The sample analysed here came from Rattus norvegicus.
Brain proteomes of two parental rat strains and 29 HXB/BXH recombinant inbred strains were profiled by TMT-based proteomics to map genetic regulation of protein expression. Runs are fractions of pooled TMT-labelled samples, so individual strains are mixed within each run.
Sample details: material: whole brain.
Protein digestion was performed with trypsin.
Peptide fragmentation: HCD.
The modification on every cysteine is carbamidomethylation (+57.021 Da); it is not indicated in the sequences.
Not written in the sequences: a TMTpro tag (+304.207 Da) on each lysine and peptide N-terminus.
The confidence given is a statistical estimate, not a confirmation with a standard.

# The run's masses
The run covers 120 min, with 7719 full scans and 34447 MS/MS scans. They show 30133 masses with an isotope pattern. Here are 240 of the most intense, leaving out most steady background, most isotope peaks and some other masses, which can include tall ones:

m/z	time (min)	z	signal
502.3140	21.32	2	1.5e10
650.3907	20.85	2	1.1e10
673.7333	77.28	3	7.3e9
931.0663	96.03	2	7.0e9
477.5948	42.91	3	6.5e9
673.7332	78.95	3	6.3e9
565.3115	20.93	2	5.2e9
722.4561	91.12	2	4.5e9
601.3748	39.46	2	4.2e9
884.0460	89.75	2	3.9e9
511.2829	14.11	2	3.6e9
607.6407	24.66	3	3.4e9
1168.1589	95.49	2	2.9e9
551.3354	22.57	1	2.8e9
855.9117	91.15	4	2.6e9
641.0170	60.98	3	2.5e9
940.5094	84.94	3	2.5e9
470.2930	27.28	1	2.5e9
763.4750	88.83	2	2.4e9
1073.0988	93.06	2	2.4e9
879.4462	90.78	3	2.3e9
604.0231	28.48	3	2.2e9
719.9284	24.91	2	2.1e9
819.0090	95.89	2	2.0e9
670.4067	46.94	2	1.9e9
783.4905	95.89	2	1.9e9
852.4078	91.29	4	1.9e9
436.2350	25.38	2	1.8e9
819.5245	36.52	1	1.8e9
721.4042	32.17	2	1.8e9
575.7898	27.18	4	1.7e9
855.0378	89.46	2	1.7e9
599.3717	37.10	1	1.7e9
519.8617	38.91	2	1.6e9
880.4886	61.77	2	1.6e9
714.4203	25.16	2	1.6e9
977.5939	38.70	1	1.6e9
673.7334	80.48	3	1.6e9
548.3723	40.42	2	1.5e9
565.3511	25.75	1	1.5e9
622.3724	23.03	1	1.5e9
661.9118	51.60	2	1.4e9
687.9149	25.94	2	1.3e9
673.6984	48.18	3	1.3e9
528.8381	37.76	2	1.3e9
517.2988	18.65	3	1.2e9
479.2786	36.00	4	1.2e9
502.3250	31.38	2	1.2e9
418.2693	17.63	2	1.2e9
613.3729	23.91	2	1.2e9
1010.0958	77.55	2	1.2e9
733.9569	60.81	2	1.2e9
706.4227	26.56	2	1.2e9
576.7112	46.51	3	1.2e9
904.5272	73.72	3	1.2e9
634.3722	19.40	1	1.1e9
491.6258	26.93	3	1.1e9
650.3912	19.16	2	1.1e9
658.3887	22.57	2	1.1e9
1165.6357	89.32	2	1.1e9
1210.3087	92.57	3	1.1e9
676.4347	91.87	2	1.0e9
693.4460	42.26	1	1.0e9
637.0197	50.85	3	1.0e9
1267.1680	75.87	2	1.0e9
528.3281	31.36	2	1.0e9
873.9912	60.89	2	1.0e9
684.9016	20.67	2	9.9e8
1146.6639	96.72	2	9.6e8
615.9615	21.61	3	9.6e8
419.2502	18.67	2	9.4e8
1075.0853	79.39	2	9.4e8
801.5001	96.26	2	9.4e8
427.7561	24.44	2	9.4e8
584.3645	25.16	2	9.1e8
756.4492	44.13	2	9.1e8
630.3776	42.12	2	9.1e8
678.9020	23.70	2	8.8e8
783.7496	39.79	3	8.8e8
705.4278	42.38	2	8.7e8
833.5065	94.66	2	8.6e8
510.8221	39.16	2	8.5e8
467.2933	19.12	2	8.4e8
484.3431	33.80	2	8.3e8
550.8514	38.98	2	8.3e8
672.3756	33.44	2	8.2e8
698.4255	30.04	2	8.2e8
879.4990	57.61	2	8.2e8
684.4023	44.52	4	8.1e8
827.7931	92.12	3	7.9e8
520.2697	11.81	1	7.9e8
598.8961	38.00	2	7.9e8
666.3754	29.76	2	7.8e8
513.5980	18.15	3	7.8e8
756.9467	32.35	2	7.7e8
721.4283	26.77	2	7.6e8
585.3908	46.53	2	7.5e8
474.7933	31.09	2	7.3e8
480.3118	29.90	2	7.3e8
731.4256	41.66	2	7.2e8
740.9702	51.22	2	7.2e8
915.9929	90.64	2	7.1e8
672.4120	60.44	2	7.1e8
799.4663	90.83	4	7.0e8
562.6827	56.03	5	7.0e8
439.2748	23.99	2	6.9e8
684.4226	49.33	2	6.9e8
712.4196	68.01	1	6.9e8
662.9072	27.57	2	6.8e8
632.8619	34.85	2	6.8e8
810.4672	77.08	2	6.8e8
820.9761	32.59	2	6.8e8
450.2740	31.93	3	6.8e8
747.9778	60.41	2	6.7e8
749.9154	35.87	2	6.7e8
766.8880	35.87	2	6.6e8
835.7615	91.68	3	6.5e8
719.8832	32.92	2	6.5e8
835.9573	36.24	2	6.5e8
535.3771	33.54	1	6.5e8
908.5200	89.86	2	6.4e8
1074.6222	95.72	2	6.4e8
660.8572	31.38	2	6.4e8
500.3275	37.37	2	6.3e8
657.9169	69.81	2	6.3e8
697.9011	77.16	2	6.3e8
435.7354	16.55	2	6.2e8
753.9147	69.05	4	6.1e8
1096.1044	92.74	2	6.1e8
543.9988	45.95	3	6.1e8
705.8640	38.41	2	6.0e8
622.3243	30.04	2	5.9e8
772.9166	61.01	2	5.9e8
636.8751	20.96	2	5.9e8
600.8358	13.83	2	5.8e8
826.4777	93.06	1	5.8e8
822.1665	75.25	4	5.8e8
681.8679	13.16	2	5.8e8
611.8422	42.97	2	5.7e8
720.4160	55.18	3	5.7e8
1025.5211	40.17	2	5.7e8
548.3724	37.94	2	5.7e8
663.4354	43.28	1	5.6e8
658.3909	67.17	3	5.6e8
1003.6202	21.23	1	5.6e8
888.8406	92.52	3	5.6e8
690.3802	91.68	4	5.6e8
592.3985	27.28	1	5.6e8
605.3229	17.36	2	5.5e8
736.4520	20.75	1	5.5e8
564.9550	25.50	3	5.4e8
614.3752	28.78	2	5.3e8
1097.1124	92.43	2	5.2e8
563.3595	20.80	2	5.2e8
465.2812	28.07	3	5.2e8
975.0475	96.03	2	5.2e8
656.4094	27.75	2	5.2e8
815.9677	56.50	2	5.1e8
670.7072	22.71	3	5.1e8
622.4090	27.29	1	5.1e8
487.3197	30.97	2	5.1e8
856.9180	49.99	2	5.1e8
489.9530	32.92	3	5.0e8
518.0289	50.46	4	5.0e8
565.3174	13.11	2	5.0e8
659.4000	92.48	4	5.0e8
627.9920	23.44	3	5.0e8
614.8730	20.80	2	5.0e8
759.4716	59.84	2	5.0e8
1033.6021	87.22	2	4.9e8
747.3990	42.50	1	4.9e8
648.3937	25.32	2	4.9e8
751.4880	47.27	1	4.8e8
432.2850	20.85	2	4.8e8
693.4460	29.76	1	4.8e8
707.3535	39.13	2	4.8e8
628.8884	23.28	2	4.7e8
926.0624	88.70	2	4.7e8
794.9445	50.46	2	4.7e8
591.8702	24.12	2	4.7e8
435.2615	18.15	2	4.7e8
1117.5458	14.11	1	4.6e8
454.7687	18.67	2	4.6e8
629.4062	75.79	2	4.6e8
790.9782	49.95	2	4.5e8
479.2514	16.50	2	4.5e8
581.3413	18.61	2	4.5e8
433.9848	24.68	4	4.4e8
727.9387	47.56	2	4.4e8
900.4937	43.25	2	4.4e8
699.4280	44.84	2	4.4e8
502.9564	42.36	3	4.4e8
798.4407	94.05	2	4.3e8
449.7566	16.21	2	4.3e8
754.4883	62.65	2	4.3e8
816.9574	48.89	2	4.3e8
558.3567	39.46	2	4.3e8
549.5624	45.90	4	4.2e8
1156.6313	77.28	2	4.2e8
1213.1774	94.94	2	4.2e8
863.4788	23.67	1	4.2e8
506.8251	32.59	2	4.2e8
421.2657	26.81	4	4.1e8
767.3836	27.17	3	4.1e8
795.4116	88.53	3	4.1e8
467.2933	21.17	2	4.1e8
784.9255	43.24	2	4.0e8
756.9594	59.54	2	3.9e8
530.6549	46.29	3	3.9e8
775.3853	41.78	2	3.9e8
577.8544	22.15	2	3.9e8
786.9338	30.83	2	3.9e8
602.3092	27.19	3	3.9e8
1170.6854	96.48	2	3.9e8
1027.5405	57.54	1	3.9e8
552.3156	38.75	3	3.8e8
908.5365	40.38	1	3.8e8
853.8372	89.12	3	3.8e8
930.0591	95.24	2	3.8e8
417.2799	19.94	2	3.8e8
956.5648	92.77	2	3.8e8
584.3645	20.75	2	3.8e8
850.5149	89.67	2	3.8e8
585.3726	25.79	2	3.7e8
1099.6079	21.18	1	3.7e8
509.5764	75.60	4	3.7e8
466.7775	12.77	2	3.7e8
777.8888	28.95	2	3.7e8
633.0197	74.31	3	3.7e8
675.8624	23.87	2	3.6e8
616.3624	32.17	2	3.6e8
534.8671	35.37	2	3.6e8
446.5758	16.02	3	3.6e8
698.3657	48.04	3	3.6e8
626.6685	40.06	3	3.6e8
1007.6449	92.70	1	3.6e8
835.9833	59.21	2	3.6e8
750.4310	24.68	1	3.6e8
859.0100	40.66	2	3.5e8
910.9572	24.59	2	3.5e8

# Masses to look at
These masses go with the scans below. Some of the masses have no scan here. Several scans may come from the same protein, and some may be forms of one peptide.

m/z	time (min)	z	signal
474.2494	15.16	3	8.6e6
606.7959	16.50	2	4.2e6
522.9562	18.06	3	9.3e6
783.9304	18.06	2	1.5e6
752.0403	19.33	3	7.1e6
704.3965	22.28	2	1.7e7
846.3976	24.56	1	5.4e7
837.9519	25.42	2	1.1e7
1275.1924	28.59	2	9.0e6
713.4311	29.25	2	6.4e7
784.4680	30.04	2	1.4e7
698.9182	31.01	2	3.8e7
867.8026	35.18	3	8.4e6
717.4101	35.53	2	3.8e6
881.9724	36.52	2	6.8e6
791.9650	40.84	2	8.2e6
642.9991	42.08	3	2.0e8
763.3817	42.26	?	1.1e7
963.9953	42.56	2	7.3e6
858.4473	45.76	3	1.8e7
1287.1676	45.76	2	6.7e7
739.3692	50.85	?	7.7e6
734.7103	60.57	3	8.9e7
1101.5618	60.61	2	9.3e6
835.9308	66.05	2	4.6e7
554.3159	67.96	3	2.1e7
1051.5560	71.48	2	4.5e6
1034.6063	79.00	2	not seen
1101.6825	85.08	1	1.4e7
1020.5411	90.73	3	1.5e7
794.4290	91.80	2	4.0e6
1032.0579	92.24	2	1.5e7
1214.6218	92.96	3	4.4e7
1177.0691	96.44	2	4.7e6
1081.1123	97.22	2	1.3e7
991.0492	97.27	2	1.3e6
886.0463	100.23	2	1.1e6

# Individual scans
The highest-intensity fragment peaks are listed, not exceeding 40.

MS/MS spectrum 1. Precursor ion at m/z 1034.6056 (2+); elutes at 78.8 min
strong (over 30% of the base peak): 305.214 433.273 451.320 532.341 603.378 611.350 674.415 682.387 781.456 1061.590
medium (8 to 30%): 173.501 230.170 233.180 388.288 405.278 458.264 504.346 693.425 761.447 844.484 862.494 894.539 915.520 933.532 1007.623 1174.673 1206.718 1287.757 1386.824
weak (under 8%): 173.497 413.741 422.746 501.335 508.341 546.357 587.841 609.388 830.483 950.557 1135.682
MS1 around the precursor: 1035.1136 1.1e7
Possible sequences:
1) QVAASTAQLLVACK - 99%
Source protein: Talin 2 (Tln2, D3ZA84)
Assignments:
tag ion 305.214
a1 405.278
b1 433.273
y1 451.320
a2 504.346
b2 532.341
b3 603.378
y2 611.350
b4 674.415
y3 682.387
b5 761.447
y4 781.456
b6-H2O 844.484
b6 862.494
y5 894.539
b7-H2O 915.520
b7 933.532
y6 1007.623
b8 1061.590
y7 1135.682
b9 1174.673
y8 1206.718
b10 1287.757
b11 1386.824

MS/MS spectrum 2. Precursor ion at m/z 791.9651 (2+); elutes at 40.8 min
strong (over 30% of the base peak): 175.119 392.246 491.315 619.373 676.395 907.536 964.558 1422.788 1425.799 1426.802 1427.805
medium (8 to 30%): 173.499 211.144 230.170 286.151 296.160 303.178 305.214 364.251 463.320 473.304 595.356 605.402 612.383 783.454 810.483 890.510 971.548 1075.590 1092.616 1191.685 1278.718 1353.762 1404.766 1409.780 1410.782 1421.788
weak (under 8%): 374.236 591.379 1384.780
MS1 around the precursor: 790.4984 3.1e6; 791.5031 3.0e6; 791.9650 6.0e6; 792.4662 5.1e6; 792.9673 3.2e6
Possible sequences:
1) SVQGPPTPLVQR - 99%
Source protein: Contactin-6 (Cntn6, P97528)
Assignments:
y1 175.119
int. PL 211.144
y2-NH3 286.151
int. PPT 296.160
y2 303.178
tag ion 305.214
a1 364.251
b1 392.246
a2 463.320
b2-H2O 473.304
b2 491.315
a3 591.379
y5-NH3 595.356
y5 612.383
b3 619.373
b4 676.395
prec-NH3^2 783.454
y7 810.483
y8-NH3 890.510
y8 907.536
y9 964.558
b7 971.548
y10-NH3 1075.590
y10 1092.616
y11 1191.685

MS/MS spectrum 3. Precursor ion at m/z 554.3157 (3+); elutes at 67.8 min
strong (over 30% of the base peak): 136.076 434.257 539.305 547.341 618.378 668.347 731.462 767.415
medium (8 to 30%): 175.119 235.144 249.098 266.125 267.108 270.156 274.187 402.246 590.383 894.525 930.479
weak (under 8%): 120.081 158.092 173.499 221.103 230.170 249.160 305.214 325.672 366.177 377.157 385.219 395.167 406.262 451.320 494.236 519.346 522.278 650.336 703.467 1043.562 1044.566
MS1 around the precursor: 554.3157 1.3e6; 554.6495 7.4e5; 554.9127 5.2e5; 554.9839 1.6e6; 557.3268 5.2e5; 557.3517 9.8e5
Possible sequences:
1) ELALYVEHQVR - 99%
Source protein: Phospholipase ABHD3 (Abhd3, D4A3D4)
Assignments:
immonium Y 136.076
y1-NH3 158.092
y1 175.119
int. EH-H2O 249.098
int. HQ 266.125
int. EH 267.108
y4^2 270.156
y2 274.187
tag ion 305.214
y5-H2O^2 325.672
int. VEH 366.177
int. EHQ-H2O 377.157
y3-NH3 385.219
int. EHQ 395.167
y3 402.246
a1 406.262
b1 434.257
int. VEHQ 494.236
a2 519.346
y4 539.305
b2 547.341
a3 590.383
b3 618.378
y5-H2O 650.336
y5 668.347
a4 703.467
b4 731.462
y6 767.415
b5 894.525
y7 930.479
y8 1043.562
y8 M+1 1044.566

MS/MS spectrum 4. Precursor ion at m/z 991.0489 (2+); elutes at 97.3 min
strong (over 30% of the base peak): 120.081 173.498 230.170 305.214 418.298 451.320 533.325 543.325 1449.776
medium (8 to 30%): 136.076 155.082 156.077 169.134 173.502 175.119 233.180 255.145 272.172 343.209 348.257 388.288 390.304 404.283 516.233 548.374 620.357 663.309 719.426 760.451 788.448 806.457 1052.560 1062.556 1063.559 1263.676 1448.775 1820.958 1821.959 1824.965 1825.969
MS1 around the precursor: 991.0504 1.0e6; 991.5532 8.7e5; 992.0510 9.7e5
Possible sequences:
1) LDSVSIGSFLDTVAPR - 99%
Source protein: Leucine rich adaptor protein 1 (Lurap1, D4A8G3)
Assignments:
immonium F 120.081
y1 175.119
y2-NH3 255.145
y2 272.172
tag ion 305.214
y3 343.209
a1 390.304
b1 418.298
b2 533.325
y5 543.325
b3 620.357
b4 719.426
b5-H2O 788.448
b5 806.457
y10 1062.556
y10 M+1 1063.559
y14 1448.775

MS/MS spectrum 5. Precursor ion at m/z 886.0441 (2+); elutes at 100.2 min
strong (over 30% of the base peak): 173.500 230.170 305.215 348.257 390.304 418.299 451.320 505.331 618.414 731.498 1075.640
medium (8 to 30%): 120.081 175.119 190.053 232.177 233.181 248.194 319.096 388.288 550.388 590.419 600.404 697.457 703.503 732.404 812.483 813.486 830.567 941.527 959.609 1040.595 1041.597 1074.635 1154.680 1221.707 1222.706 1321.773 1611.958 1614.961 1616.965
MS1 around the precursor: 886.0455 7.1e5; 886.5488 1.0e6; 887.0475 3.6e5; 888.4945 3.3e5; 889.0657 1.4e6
Possible sequences:
1) LSLIVEDFVK - 99%
Source protein: Glutamine amidotransferase-like class 1 domain-containing protein 1 (Gatd1, M0R4Z8)
Assignments:
immonium F 120.081
tag ion 305.215
a1 390.304
b1 418.299
y1 451.320
b2 505.331
y2 550.388
a3 590.419
b3-H2O 600.404
b3 618.414
y3 697.457
a4 703.503
b4 731.498
y4 812.483
b5 830.567
y5 941.527
b6 959.609
y6 1040.595
b7 1074.635
b8 1221.707
b8 M+1 1222.706

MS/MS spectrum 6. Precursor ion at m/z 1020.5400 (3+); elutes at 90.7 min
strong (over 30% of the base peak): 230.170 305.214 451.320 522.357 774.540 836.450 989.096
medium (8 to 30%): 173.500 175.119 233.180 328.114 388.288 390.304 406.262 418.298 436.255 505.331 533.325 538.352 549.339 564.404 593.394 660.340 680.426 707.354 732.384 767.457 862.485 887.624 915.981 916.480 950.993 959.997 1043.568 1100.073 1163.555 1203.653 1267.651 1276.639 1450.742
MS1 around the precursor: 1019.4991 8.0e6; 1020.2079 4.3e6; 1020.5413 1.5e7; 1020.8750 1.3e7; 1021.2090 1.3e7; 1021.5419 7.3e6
Possible sequences:
1) LSELDDRADALQAGASVFESSAAK - 90%
Source protein: Vesicle-associated membrane protein 1 (Vamp1, Q63666)
Assignments:
tag ion 305.214
a1 390.304
b1 418.298
y1 451.320
b2 505.331
y2 522.357
y3 593.394
b9^2 660.340
y4 680.426
y5 767.457
b5 862.485
b15^2 915.981
b15^2 M+1 916.480
y7 1043.568

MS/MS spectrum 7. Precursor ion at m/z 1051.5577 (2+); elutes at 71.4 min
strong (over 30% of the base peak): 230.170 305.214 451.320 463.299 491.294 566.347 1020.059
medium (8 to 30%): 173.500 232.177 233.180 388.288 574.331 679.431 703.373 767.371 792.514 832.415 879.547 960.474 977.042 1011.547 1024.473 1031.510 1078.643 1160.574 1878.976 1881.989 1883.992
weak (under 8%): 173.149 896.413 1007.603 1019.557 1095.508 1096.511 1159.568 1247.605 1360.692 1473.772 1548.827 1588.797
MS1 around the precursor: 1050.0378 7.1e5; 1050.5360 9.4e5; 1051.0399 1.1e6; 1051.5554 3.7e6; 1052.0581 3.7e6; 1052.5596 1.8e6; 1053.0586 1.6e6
Possible sequences:
1) WM[Oxidation]EEQAQSLIDK - 99%
Source protein: U1 small nuclear ribonucleoprotein C (Snrpc, D3ZCL3)
Assignments:
tag ion 305.214
y1 451.320
a1 463.299
b1 491.294
y2 566.347
b2-CH4SO 574.331
y3 679.431
b3-CH4SO 703.373
b3 767.371
y4 792.514
b4-CH4SO 832.415
y5 879.547
b4 896.413
b5-CH4SO 960.474
y6 1007.603
prec-CH4SO^2 1019.557
b5 1024.473
b6-CH4SO 1031.510
y7 1078.643
b6 1095.508
b6 M+1 1096.511
b7-CH4SO 1159.568

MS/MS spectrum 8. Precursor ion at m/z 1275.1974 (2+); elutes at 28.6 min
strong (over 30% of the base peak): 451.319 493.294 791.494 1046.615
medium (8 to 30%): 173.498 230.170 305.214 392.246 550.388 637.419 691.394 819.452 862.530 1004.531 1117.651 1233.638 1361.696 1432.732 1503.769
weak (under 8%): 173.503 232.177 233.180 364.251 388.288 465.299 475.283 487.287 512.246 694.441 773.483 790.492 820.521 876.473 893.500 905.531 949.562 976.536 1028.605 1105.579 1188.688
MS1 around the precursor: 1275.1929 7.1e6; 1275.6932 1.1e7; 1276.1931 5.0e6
Possible sequences:
1) STPTQGQTQQAAPSAPGSVK - 99%
Source protein: Sidekick cell adhesion molecule 2 (Sdk2, A0A0G2K999)
Assignments:
tag ion 305.214
a1 364.251
b1 392.246
y1 451.319
a2 465.299
b2-H2O 475.283
b2 493.294
int. PTQGQ 512.246
y2 550.388
y3 637.419
b4 691.394
y4 694.441
y5-H2O 773.483
y5 791.494
b5 819.452
y6 862.530
b6 876.473
y7 949.562
a7 976.536
b7 1004.531
y8-H2O 1028.605
y8 1046.615
b8 1105.579
y9 1117.651
y10 1188.688
b9 1233.638
b10 1361.696
b11 1432.732
b12 1503.769

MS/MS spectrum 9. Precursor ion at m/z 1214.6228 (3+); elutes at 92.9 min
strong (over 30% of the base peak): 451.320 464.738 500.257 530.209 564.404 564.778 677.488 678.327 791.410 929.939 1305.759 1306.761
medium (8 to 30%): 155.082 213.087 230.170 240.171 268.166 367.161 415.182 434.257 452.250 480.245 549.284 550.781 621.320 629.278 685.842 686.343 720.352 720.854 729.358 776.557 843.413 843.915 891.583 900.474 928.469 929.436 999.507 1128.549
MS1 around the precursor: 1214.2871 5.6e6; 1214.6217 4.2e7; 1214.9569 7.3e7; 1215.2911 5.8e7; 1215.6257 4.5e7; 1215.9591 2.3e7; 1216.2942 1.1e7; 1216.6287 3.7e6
Possible sequences:
1) EDELHAELESLDGDPDPGLPSTEDVILK - 99%
Source protein: ARF GTPase-activating protein GIT1 (Git1, Q9Z272)
Assignments:
int. PG 155.082
int. DP 213.087
int. PGL 268.166
int. PDPG 367.161
int. PSTE 415.182
b1 434.257
y1 451.320
int. PGLPS 452.250
b5^2 464.738
int. PDPGL 480.245
b6^2 500.257
int. PSTED 530.209
b2 549.284
y2 564.404
b7^2 564.778
b8^2 621.320
int. PSTEDV 629.278
y3 677.488
b3 678.327
b9^2 685.842
b9^2 M+1 686.343
b10-H2O^2 720.352
b10-H2O^2 M+1 720.854
b10^2 729.358
y4 776.557
b4 791.410
b12^2 843.413
b12^2 M+1 843.915
y5 891.583
a5 900.474
b5 928.469
b14^2 929.436
b14^2 M+1 929.939
b6 999.507
b7 1128.549
y9 1305.759
y9 M+1 1306.761

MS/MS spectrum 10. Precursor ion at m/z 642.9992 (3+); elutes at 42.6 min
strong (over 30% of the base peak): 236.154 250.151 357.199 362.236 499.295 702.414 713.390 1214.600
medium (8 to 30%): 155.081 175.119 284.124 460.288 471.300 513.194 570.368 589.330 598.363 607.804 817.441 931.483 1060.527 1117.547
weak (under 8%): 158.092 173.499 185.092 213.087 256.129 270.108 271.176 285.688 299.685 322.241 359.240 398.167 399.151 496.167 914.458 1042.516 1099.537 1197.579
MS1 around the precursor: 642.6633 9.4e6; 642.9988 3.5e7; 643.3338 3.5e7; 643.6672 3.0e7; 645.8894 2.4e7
Possible sequences:
1) GHVDPGENDLETALR - 99%
Source protein: Bis(5'-nucleosyl)-tetraphosphatase [asymmetrical] (Nudt2, Q6PEC0)
Assignments:
int. PG 155.081
y1-NH3 158.092
y1 175.119
int. DP-CO 185.092
int. DP 213.087
b2^2 250.151
int. DPG 270.108
y2-NH3 271.176
int. PGE 284.124
b3^2 299.685
b4^2 357.199
y3 359.240
b1 362.236
int. PGEN 398.167
int. DPGE 399.151
y4 460.288
a2 471.300
b2 499.295
int. PGEND 513.194
a3 570.368
y5 589.330
b3 598.363
y11^2 607.804
y6 702.414
b4 713.390
y7 817.441
y8-NH3 914.458
y8 931.483
y9-H2O 1042.516
y9 1060.527
y10-H2O 1099.537
y10 1117.547
y11-NH3 1197.579
y11 1214.600

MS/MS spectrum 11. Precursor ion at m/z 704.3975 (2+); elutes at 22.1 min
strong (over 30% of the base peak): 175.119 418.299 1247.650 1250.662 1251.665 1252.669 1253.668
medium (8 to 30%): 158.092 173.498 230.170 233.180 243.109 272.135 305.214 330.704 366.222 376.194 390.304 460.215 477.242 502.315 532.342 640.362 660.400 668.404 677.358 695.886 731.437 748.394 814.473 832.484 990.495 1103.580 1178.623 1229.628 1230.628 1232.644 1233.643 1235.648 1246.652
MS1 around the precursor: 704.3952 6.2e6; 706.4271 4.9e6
Possible sequences:
1) LNQATVTSNR - 99%
Source protein: Cytochrome c oxidase subunit 2 (Mt-co2, P00406)
Assignments:
y1-NH3 158.092
y1 175.119
y2-NH3 272.135
tag ion 305.214
y3 376.194
a1 390.304
b1 418.299
y4-NH3 460.215
y4 477.242
b2 532.342
b3 660.400
y6 677.358
prec-NH3^2 695.886
b4 731.437
y7 748.394
b5-H2O 814.473
b5 832.484
y9 990.495

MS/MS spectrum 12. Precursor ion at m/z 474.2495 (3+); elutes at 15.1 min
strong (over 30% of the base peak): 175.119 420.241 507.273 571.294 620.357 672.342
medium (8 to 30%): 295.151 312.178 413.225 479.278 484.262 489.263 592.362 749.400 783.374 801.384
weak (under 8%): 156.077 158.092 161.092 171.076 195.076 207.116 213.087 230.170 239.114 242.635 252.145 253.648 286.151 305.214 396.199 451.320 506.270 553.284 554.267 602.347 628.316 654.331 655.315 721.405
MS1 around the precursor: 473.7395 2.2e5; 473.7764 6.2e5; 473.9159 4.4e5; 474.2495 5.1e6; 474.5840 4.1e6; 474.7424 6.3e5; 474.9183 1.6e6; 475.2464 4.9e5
Possible sequences:
1) DSLETSATHR - 99%
Source protein: Dystonin (Dst, A0A8I5ZQD4)
Assignments:
y1-NH3 158.092
y1 175.119
y3^2 207.116
int. TH 239.114
y4^2 242.635
y5^2 286.151
y2-NH3 295.151
tag ion 305.214
y2 312.178
y3-NH3 396.199
y3 413.225
b1 420.241
a2 479.278
y4 484.262
b2-H2O 489.263
b2 507.273
y5-H2O 553.284
y5-NH3 554.267
y5 571.294
a3 592.362
b3-H2O 602.347
b3 620.357
y6-H2O 654.331
y6-NH3 655.315
y6 672.342
a4 721.405
b4 749.400
y7-H2O 783.374
y7 801.384

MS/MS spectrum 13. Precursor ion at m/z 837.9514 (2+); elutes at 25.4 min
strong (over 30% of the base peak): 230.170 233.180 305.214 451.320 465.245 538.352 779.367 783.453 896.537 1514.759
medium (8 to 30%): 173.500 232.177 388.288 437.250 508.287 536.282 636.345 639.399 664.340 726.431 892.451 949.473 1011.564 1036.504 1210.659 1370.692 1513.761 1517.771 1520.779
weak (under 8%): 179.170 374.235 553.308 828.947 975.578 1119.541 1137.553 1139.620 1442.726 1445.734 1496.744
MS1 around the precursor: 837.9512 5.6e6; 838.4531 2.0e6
Possible sequences:
1) CAQDLGSTSK - 99%
Source protein: Talin 2 (Tln2, D3ZA84)
Assignments:
tag ion 305.214
a1 437.250
y1 451.320
b1 465.245
a2 508.287
b2 536.282
y2 538.352
a3 636.345
y3 639.399
b3 664.340
y4 726.431
b4 779.367
y5 783.453
prec-H2O^2 828.947
b5 892.451
y6 896.537
b6 949.473
y7 1011.564
b7 1036.504
b8-H2O 1119.541
b8 1137.553
y8 1139.620
y9 1210.659

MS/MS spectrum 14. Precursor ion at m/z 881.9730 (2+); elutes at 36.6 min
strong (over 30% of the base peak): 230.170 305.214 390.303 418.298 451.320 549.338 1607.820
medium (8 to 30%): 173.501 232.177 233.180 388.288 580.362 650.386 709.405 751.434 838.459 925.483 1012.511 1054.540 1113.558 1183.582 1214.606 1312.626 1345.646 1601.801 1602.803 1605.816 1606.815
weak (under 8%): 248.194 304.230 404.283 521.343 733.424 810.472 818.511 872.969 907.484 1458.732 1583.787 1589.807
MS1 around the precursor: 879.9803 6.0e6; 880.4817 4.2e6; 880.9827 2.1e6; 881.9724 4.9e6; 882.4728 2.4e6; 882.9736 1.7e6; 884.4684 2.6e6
Possible sequences:
1) IMTTSSEEEK - 99%
Source protein: Dystonin (Dst, A0A8I5ZQD4)
Assignments:
tag ion 305.214
a1 390.303
b1 418.298
y1 451.320
a2 521.343
b2 549.338
y2 580.362
b3 650.386
y3 709.405
b4-H2O 733.424
b4 751.434
a5 810.472
b5 838.459
prec-H2O^2 872.969
b6-H2O 907.484
y6 1012.511
b7 1054.540
y7 1113.558
b8 1183.582
y8 1214.606
b9 1312.626
y9 1345.646

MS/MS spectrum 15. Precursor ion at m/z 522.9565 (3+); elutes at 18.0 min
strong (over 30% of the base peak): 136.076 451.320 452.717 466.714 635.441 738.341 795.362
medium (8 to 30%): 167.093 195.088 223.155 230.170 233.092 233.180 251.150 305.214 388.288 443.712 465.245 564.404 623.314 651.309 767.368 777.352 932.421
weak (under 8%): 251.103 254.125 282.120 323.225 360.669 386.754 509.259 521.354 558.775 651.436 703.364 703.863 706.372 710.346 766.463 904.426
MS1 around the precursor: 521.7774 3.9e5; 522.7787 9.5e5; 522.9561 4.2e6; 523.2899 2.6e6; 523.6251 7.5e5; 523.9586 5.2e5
Possible sequences:
1) CGESGHLAK - 95%
Source protein: CCHC-type zinc finger nucleic acid binding protein (Cnbp, P62634)
Assignments:
int. GH-CO 167.093
int. GH 195.088
int. HL-CO 223.155
int. HL 251.150
int. SGH 282.120
tag ion 305.214
y4^2 386.754
y1 451.320
b1 465.245
b6^2 466.714
b8^2 558.775
a3 623.314
y3 635.441
b3 651.309
a4 710.346
b4 738.341
a5 767.368
b5-H2O 777.352
b5 795.362
a6 904.426
b6 932.421

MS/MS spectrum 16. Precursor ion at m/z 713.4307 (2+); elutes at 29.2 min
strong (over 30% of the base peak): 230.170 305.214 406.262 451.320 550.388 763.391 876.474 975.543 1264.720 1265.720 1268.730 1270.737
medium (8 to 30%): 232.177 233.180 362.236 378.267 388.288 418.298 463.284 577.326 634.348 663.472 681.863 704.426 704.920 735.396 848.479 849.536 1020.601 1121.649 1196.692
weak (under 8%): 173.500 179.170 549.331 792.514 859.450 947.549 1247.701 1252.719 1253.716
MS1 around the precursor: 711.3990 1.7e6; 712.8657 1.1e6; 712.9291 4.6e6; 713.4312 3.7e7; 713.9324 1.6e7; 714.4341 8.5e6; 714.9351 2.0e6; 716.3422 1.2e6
Possible sequences:
1) TGNGEIVK - 99%
Source protein: Diacylglycerol kinase iota (Dgki, F1MAB7)
Assignments:
tag ion 305.214
a1 378.267
b1 406.262
y1 451.320
b2 463.284
a3 549.331
y2 550.388
b3 577.326
b4 634.348
y3 663.472
prec-H2O^2 704.426
prec-NH3^2 704.920
a5 735.396
b5 763.391
y4 792.514
a6 848.479
y5 849.536
b6-NH3 859.450
b6 876.474
a7 947.549
b7 975.543
y7 1020.601

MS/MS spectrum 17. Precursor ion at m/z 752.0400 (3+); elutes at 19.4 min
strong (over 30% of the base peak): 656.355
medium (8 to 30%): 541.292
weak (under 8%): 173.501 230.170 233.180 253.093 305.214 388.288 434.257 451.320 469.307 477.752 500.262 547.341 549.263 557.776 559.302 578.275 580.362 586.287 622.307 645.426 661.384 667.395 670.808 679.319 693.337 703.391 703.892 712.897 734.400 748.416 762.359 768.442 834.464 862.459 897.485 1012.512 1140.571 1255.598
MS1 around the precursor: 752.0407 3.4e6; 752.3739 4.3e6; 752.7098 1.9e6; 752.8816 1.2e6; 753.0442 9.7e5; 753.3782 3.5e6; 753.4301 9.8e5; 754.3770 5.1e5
Possible sequences:
1) ELNSNHDGADETSEK - 99%
Source protein: Fuctinin-3 (P80349) (or a close relative)
Assignments:
tag ion 305.214
b1 434.257
y1 451.320
b6^2 500.262
b2 547.341
b7-NH3^2 549.263
b7^2 557.776
y2 580.362
b8^2 586.287
b3 661.384
y3 667.395
b10-NH3^2 670.808
b10^2 679.319
b4 748.416
y4 768.442
a5 834.464
b5 862.459
y5 897.485
y6 1012.512
y8 1140.571
y9 1255.598

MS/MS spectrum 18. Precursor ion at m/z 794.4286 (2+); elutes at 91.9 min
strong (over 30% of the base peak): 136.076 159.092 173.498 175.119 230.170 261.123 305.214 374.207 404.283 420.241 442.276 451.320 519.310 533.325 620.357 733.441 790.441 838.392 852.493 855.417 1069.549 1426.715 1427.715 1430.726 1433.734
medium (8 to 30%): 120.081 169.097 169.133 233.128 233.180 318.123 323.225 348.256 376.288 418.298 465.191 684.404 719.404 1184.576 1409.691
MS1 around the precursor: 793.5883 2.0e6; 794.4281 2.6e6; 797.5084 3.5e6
Possible sequences:
1) VDTIPYLFCR - 99%
Source protein: Astrotactin-2 (Astn2, A0A096MK06)
Assignments:
immonium F 120.081
immonium Y 136.076
y1 175.119
tag ion 305.214
y2-NH3 318.123
int. IPY 374.207
a1 376.288
b1 404.283
y3-NH3 465.191
b2 519.310
b3 620.357
b4 733.441
y6-NH3 838.392
y6 855.417
y8 1069.549
y9 1184.576

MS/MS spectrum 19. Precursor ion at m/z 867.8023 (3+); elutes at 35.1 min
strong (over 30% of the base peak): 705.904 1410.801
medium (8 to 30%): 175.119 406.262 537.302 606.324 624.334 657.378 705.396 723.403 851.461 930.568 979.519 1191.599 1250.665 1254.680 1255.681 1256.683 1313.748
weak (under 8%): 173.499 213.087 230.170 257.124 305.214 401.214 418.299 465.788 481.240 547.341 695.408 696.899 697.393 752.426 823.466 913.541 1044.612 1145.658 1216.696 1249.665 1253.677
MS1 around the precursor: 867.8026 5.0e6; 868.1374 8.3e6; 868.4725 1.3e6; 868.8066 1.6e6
Possible sequences:
1) TMSVQQPDPPATNPKPER - 99%
Source protein: Membrane-associated phosphatidylinositol transfer protein 3 (Pitpnm3, M0RDK4)
Assignments:
y1 175.119
int. PD 213.087
int. QQ 257.124
tag ion 305.214
y3 401.214
b1 406.262
y5^2 465.788
int. PPATN 481.240
b2 537.302
b3-H2O 606.324
b3 624.334
y9^2 657.378
a4 695.408
y10-H2O^2 696.899
y10-NH3^2 697.393
b4-H2O 705.396
y10^2 705.904
b4 723.403
a5 823.466
b5 851.461
y5-NH3 913.541
y5 930.568
b6 979.519
y6 1044.612
y7 1145.658
b8 1191.599
y8 1216.696
y9 1313.748
y10 1410.801

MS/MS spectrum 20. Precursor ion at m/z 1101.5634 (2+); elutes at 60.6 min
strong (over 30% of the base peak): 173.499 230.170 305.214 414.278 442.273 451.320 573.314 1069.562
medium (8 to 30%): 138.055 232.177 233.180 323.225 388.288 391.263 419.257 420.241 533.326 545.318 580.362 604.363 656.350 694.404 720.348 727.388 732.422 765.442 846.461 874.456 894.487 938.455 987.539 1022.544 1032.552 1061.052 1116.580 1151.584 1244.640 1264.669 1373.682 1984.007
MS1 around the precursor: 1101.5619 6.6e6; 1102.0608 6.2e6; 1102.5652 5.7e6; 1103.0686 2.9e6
Possible sequences:
1) HMM[Oxidation]AFIEQEANEK - 98%
Source protein: V-type proton ATPase subunit E 1 (Atp6v1e1, Q6PCU2)
Assignments:
tag ion 305.214
a1 414.278
b1 442.273
y1 451.320
a2 545.318
b2 573.314
y2 580.362
b3-CH4SO 656.350
y3 694.404
b3 720.348
b4-CH4SO 727.388
y4 765.442
b5-CH4SO 874.456
y5 894.487
b5 938.455
b6-CH4SO 987.539
y6 1022.544
prec-CH4SO^2 1069.562
b7-CH4SO 1116.580
y7 1151.584
b8-CH4SO 1244.640
y8 1264.669
b9-CH4SO 1373.682

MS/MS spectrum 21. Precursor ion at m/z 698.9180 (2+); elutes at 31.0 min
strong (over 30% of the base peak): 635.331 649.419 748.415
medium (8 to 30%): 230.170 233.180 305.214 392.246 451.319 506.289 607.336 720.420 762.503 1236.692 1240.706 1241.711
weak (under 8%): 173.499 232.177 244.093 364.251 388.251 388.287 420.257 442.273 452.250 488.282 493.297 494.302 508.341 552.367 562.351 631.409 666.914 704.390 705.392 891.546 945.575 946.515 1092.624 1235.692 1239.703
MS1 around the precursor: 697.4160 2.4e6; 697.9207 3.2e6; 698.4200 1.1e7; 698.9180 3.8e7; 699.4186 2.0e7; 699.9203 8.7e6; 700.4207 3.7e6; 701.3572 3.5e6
Possible sequences:
1) SNEIPTK - 99%
Source protein: Endoplasmic reticulum lectin (Erlec1, A6JQD3)
Assignments:
int. NE 244.093
tag ion 305.214
a1 364.251
b1 392.246
y1 451.319
b2-H2O 488.282
b2 506.289
y2 552.367
a3 607.336
y3-H2O 631.409
b3 635.331
y3 649.419
a4 720.420
b4 748.415
y4 762.503
y5 891.546
b6 946.515

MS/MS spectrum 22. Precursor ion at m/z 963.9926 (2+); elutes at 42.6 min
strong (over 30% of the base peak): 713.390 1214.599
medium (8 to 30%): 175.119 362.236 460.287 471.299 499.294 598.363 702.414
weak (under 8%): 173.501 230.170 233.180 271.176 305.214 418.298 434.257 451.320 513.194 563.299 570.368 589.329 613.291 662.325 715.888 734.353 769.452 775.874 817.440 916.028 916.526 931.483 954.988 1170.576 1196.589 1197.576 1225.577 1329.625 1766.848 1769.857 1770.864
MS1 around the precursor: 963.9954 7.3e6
The same neutral mass as scan 10, in a different charge state and at about the same time. Shared peaks include that scan's b4, y1, y4, y5, y6, y7, y8 and y11.
Possible sequences:
1) GHVDPGENDLETALR - 99%
Source protein: Bis(5'-nucleosyl)-tetraphosphatase [asymmetrical] (Nudt2, Q6PEC0)
Assignments:
y1 175.119
y2-NH3 271.176
tag ion 305.214
b1 362.236
y4 460.287
a2 471.299
b2 499.294
int. PGEND 513.194
a3 570.368
y5 589.329
b3 598.363
b9^2 613.291
y6 702.414
b4 713.390
b11^2 734.353
b12-H2O^2 775.874
y7 817.440
y8 931.483
prec-H2O^2 954.988
y11-H2O 1196.589
y11-NH3 1197.576
y11 1214.599
b9 1225.577
y12 1329.625

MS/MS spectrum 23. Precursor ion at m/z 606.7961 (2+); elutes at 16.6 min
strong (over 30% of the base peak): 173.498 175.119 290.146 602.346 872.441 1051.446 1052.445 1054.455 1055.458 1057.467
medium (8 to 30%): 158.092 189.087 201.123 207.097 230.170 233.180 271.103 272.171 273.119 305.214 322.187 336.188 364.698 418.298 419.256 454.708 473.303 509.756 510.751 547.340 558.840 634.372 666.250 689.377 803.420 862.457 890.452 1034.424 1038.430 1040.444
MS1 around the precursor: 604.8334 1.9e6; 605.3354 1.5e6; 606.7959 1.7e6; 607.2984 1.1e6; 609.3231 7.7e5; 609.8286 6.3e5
Possible sequences:
1) LESCEDR - 98%
Source protein: Dystonin (Dst, A0A8I5ZQD4)
Assignments:
y1-NH3 158.092
y1 175.119
y2-NH3 273.119
y2 290.146
tag ion 305.214
b1 418.298
b2 547.340
b3 634.372
y5 666.250

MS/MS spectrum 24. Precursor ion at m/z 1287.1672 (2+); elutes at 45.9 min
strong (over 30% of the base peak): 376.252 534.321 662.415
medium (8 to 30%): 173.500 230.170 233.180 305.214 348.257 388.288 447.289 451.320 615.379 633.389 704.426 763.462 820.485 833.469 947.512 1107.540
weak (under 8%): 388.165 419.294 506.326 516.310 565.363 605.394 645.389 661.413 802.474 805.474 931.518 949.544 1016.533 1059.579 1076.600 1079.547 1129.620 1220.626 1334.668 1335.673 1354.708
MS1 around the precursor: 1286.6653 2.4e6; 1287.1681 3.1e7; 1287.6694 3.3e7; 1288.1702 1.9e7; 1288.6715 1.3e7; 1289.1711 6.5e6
Possible sequences:
1) AASVAENCINYQQGTPNK - 99%
Source protein: Latexin (Lxn, Q64361)
Assignments:
tag ion 305.214
a1 348.257
b1 376.252
int. NCI 388.165
a2 419.294
b2 447.289
y1 451.320
a3 506.326
b3-H2O 516.310
b3 534.321
y2 565.363
a4 605.394
b4-H2O 615.379
b4 633.389
y3-NH3 645.389
y3 662.415
b5 704.426
y4 763.462
y5-H2O 802.474
a6 805.474
y5 820.485
b6 833.469
y6-NH3 931.518
b7 947.512
y7-NH3 1059.579
y7 1076.600
a8 1079.547
b8 1107.540
b9 1220.626
b10 1334.668
b10 M+1 1335.673

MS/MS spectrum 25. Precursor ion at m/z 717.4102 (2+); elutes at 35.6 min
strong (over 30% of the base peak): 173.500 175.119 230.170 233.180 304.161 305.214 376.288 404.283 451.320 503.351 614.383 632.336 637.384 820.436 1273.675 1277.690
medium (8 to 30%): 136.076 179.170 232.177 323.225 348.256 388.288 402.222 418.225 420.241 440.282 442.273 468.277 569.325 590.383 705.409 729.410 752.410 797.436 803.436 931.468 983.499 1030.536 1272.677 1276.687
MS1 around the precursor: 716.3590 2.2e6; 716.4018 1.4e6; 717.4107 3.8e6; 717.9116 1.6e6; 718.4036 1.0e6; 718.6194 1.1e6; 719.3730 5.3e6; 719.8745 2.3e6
Possible sequences:
1) VVSDDYK - 99%
Source protein: RCG49430 (Pcdhb7, A6J363)
Assignments:
immonium Y 136.076
tag ion 305.214
a1 376.288
b1 404.283
y1 451.320
b2 503.351
b3 590.383
y2 614.383
b4 705.409
y3 729.410
b5 820.436
y5 931.468
b6 983.499
y6 1030.536

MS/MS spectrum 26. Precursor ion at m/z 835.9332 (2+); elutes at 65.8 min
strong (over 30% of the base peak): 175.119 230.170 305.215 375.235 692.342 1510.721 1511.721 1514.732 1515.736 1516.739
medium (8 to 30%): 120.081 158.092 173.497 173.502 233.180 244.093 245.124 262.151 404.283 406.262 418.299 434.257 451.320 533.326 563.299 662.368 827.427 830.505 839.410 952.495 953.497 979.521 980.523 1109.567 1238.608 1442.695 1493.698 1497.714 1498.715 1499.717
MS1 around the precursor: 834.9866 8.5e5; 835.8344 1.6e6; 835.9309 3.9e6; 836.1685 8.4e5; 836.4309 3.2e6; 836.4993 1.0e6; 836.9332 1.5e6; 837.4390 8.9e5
Possible sequences:
1) EEEFLTNELSR - 99%
Source protein: Coiled-coil domain containing 6 (Ccdc6, D4AEK9)
Assignments:
immonium F 120.081
y1-NH3 158.092
y1 175.119
y2-NH3 245.124
y2 262.151
tag ion 305.215
y3 375.235
a1 406.262
b1 434.257
b2 563.299
b3 692.342
b4 839.410
b5 952.495
y8 979.521

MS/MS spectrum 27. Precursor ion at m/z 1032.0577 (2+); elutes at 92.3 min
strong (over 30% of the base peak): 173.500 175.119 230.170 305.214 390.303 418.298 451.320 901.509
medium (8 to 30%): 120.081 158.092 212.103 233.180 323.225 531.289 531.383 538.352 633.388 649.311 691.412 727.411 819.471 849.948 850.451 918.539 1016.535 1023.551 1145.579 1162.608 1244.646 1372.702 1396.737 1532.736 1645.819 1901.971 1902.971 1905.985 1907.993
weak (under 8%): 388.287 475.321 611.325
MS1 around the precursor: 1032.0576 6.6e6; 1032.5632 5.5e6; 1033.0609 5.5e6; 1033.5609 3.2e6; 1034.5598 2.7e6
Possible sequences:
1) ILCQVEDGTIVQLDR - 99%
Source protein: Diacylglycerol kinase iota (Dgki, F1MAB7)
Assignments:
y1-NH3 158.092
y1 175.119
tag ion 305.214
a1 390.303
b1 418.298
y4 531.289
b2 531.383
b3 691.412
b4 819.471
y8 901.509
b5 918.539
y9 1016.535
prec-NH3^2 1023.551
y10 1145.579
b7 1162.608
y11 1244.646
y12 1372.702
y13 1532.736
y14 1645.819

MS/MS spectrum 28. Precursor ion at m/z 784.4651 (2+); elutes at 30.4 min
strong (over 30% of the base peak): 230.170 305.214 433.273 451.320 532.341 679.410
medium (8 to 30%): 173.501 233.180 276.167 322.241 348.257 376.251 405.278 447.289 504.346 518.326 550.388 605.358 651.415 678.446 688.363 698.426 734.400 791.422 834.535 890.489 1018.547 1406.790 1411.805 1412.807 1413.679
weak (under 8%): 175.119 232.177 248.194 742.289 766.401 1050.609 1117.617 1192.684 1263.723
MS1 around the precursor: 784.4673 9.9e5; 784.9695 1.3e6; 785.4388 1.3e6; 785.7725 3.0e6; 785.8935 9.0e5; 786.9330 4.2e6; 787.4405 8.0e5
Possible sequences:
1) AAASEGVQVK - 99%
Source protein: Methyl-CpG-binding protein 2 (Mecp2, Q00566)
Assignments:
tag ion 305.214
a1 348.257
b1 376.251
b2 447.289
y1 451.320
b3 518.326
y2 550.388
b4 605.358
y3 678.446
b5 734.400
b6 791.422
y5 834.535
b7 890.489
b8 1018.547
y7 1050.609
b9 1117.617
y9 1192.684

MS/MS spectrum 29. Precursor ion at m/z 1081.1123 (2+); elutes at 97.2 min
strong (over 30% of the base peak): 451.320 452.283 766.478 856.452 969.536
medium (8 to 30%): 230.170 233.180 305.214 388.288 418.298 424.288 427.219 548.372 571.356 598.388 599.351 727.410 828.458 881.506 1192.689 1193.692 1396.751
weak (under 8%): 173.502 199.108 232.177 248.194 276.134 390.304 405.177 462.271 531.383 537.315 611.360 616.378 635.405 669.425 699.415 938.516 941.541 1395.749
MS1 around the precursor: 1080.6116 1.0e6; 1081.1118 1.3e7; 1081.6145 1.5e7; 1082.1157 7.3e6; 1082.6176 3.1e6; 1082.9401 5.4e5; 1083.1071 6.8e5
Possible sequences:
1) FFQELPTLDPAFK - 99%
Source protein: Pyridoxal-dependent decarboxylase domain-containing protein 1 (Pdxdc1, A0A1W2Q6L1)
Assignments:
int. PT 199.108
int. FQ 276.134
tag ion 305.214
int. FQE 405.177
a1 424.288
int. PTLD 427.219
y1 451.320
b1 452.283
a2 571.356
y2 598.388
b2 599.351
y3 669.425
a3 699.415
b3 727.410
y4 766.478
a4 828.458
b4 856.452
y5 881.506
a5 941.541
b5 969.536
y8 1192.689
y8 M+1 1193.692
b9 1395.749

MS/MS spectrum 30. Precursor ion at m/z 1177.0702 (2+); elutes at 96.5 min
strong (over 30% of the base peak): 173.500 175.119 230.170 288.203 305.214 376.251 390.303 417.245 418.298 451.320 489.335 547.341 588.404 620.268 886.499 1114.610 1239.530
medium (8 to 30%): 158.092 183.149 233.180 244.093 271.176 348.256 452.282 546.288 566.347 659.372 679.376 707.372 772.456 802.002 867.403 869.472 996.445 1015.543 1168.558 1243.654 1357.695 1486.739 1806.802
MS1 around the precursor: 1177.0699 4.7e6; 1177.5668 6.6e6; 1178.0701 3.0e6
Possible sequences:
1) LECCENEVENIIEEIR - 99%
Source protein: Negative regulator of ubiquitin-like proteins 1 (Nub1, A0ABK0LZ87)
Assignments:
y1-NH3 158.092
y1 175.119
int. EN 244.093
y2-NH3 271.176
y2 288.203
tag ion 305.214
a1 390.303
y3 417.245
b1 418.298
y4 546.288
b2 547.341
y5 659.372
a3 679.376
b3 707.372
y6 772.456
b4 867.403
y7-NH3 869.472
y7 886.499
b5 996.445
y8 1015.543
y9 1114.610
prec-NH3^2 1168.558
b7 1239.530
y10 1243.654
y11 1357.695
y12 1486.739
y14 1806.802

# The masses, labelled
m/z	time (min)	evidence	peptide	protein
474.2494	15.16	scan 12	DSLETSATHR	Dst
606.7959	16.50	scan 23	LESCEDR	Dst
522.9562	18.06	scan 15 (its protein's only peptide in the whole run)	CGESGHLAK	Cnbp (rests on one peptide)
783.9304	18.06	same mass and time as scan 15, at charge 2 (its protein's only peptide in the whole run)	CGESGHLAK	Cnbp (rests on one peptide)
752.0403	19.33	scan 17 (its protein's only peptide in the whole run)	ELNSNHDGADETSEK	Fuctinin-3 (P80349) (or a close relative) (rests on one peptide)
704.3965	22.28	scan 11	LNQATVTSNR	Mt-co2
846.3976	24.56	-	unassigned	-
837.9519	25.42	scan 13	CAQDLGSTSK	Tln2
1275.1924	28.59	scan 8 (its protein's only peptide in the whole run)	STPTQGQTQQAAPSAPGSVK	Sdk2 (rests on one peptide)
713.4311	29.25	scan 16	TGNGEIVK	Dgki
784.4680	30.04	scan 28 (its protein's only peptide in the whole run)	AAASEGVQVK	Mecp2 (rests on one peptide)
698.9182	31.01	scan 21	SNEIPTK	Erlec1
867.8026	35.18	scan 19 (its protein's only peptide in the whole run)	TMSVQQPDPPATNPKPER	Pitpnm3 (rests on one peptide)
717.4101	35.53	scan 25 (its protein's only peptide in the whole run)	VVSDDYK	Pcdhb7 (rests on one peptide)
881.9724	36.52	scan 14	IMTTSSEEEK	Dst
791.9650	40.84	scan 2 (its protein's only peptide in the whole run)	SVQGPPTPLVQR	Cntn6 (rests on one peptide)
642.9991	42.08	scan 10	GHVDPGENDLETALR	Nudt2
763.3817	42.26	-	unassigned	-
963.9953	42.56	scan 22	GHVDPGENDLETALR	Nudt2
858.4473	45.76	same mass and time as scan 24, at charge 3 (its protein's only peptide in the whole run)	AASVAENCINYQQGTPNK	Lxn (rests on one peptide)
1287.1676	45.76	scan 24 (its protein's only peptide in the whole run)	AASVAENCINYQQGTPNK	Lxn (rests on one peptide)
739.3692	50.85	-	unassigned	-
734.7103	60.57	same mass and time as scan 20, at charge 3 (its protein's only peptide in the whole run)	HMM[Oxidation]AFIEQEANEK	Atp6v1e1 (rests on one peptide)
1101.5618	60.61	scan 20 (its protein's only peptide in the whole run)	HMM[Oxidation]AFIEQEANEK	Atp6v1e1 (rests on one peptide)
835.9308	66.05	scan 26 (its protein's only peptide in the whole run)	EEEFLTNELSR	Ccdc6 (rests on one peptide)
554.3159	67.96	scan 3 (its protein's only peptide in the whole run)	ELALYVEHQVR	Abhd3 (rests on one peptide)
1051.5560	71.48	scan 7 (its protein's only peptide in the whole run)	WM[Oxidation]EEQAQSLIDK	Snrpc (rests on one peptide)
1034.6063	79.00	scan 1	QVAASTAQLLVACK	Tln2
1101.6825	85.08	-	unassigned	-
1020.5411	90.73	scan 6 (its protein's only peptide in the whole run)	LSELDDRADALQAGASVFESSAAK	Vamp1 (rests on one peptide)
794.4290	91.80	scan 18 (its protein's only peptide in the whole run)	VDTIPYLFCR	Astn2 (rests on one peptide)
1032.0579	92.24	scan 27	ILCQVEDGTIVQLDR	Dgki
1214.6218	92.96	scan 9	EDELHAELESLDGDPDPGLPSTEDVILK	Git1
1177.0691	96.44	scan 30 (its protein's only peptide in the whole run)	LECCENEVENIIEEIR	Nub1 (rests on one peptide)
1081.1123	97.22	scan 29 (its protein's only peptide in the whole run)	FFQELPTLDPAFK	Pdxdc1 (rests on one peptide)
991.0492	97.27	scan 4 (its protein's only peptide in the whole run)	LDSVSIGSFLDTVAPR	Lurap1 (rests on one peptide)
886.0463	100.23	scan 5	LSLIVEDFVK	Gatd1

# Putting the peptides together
- Scans 1 and 13: 2 peptides of Talin 2 (Tln2, D3ZA84). These scans cover residues 1091-1100 and 2433-2446 of its 2559 residues.
- Scans 12, 14 and 23: 3 peptides of Dystonin (Dst, A0A8I5ZQD4). These scans cover residues 1256-1262, 4096-4105 and 5988-5997 of its 7701 residues.
- Scans 16 and 27: 2 peptides of Diacylglycerol kinase iota (Dgki, F1MAB7). These scans cover residues 480-494 and 954-961 of its 1050 residues.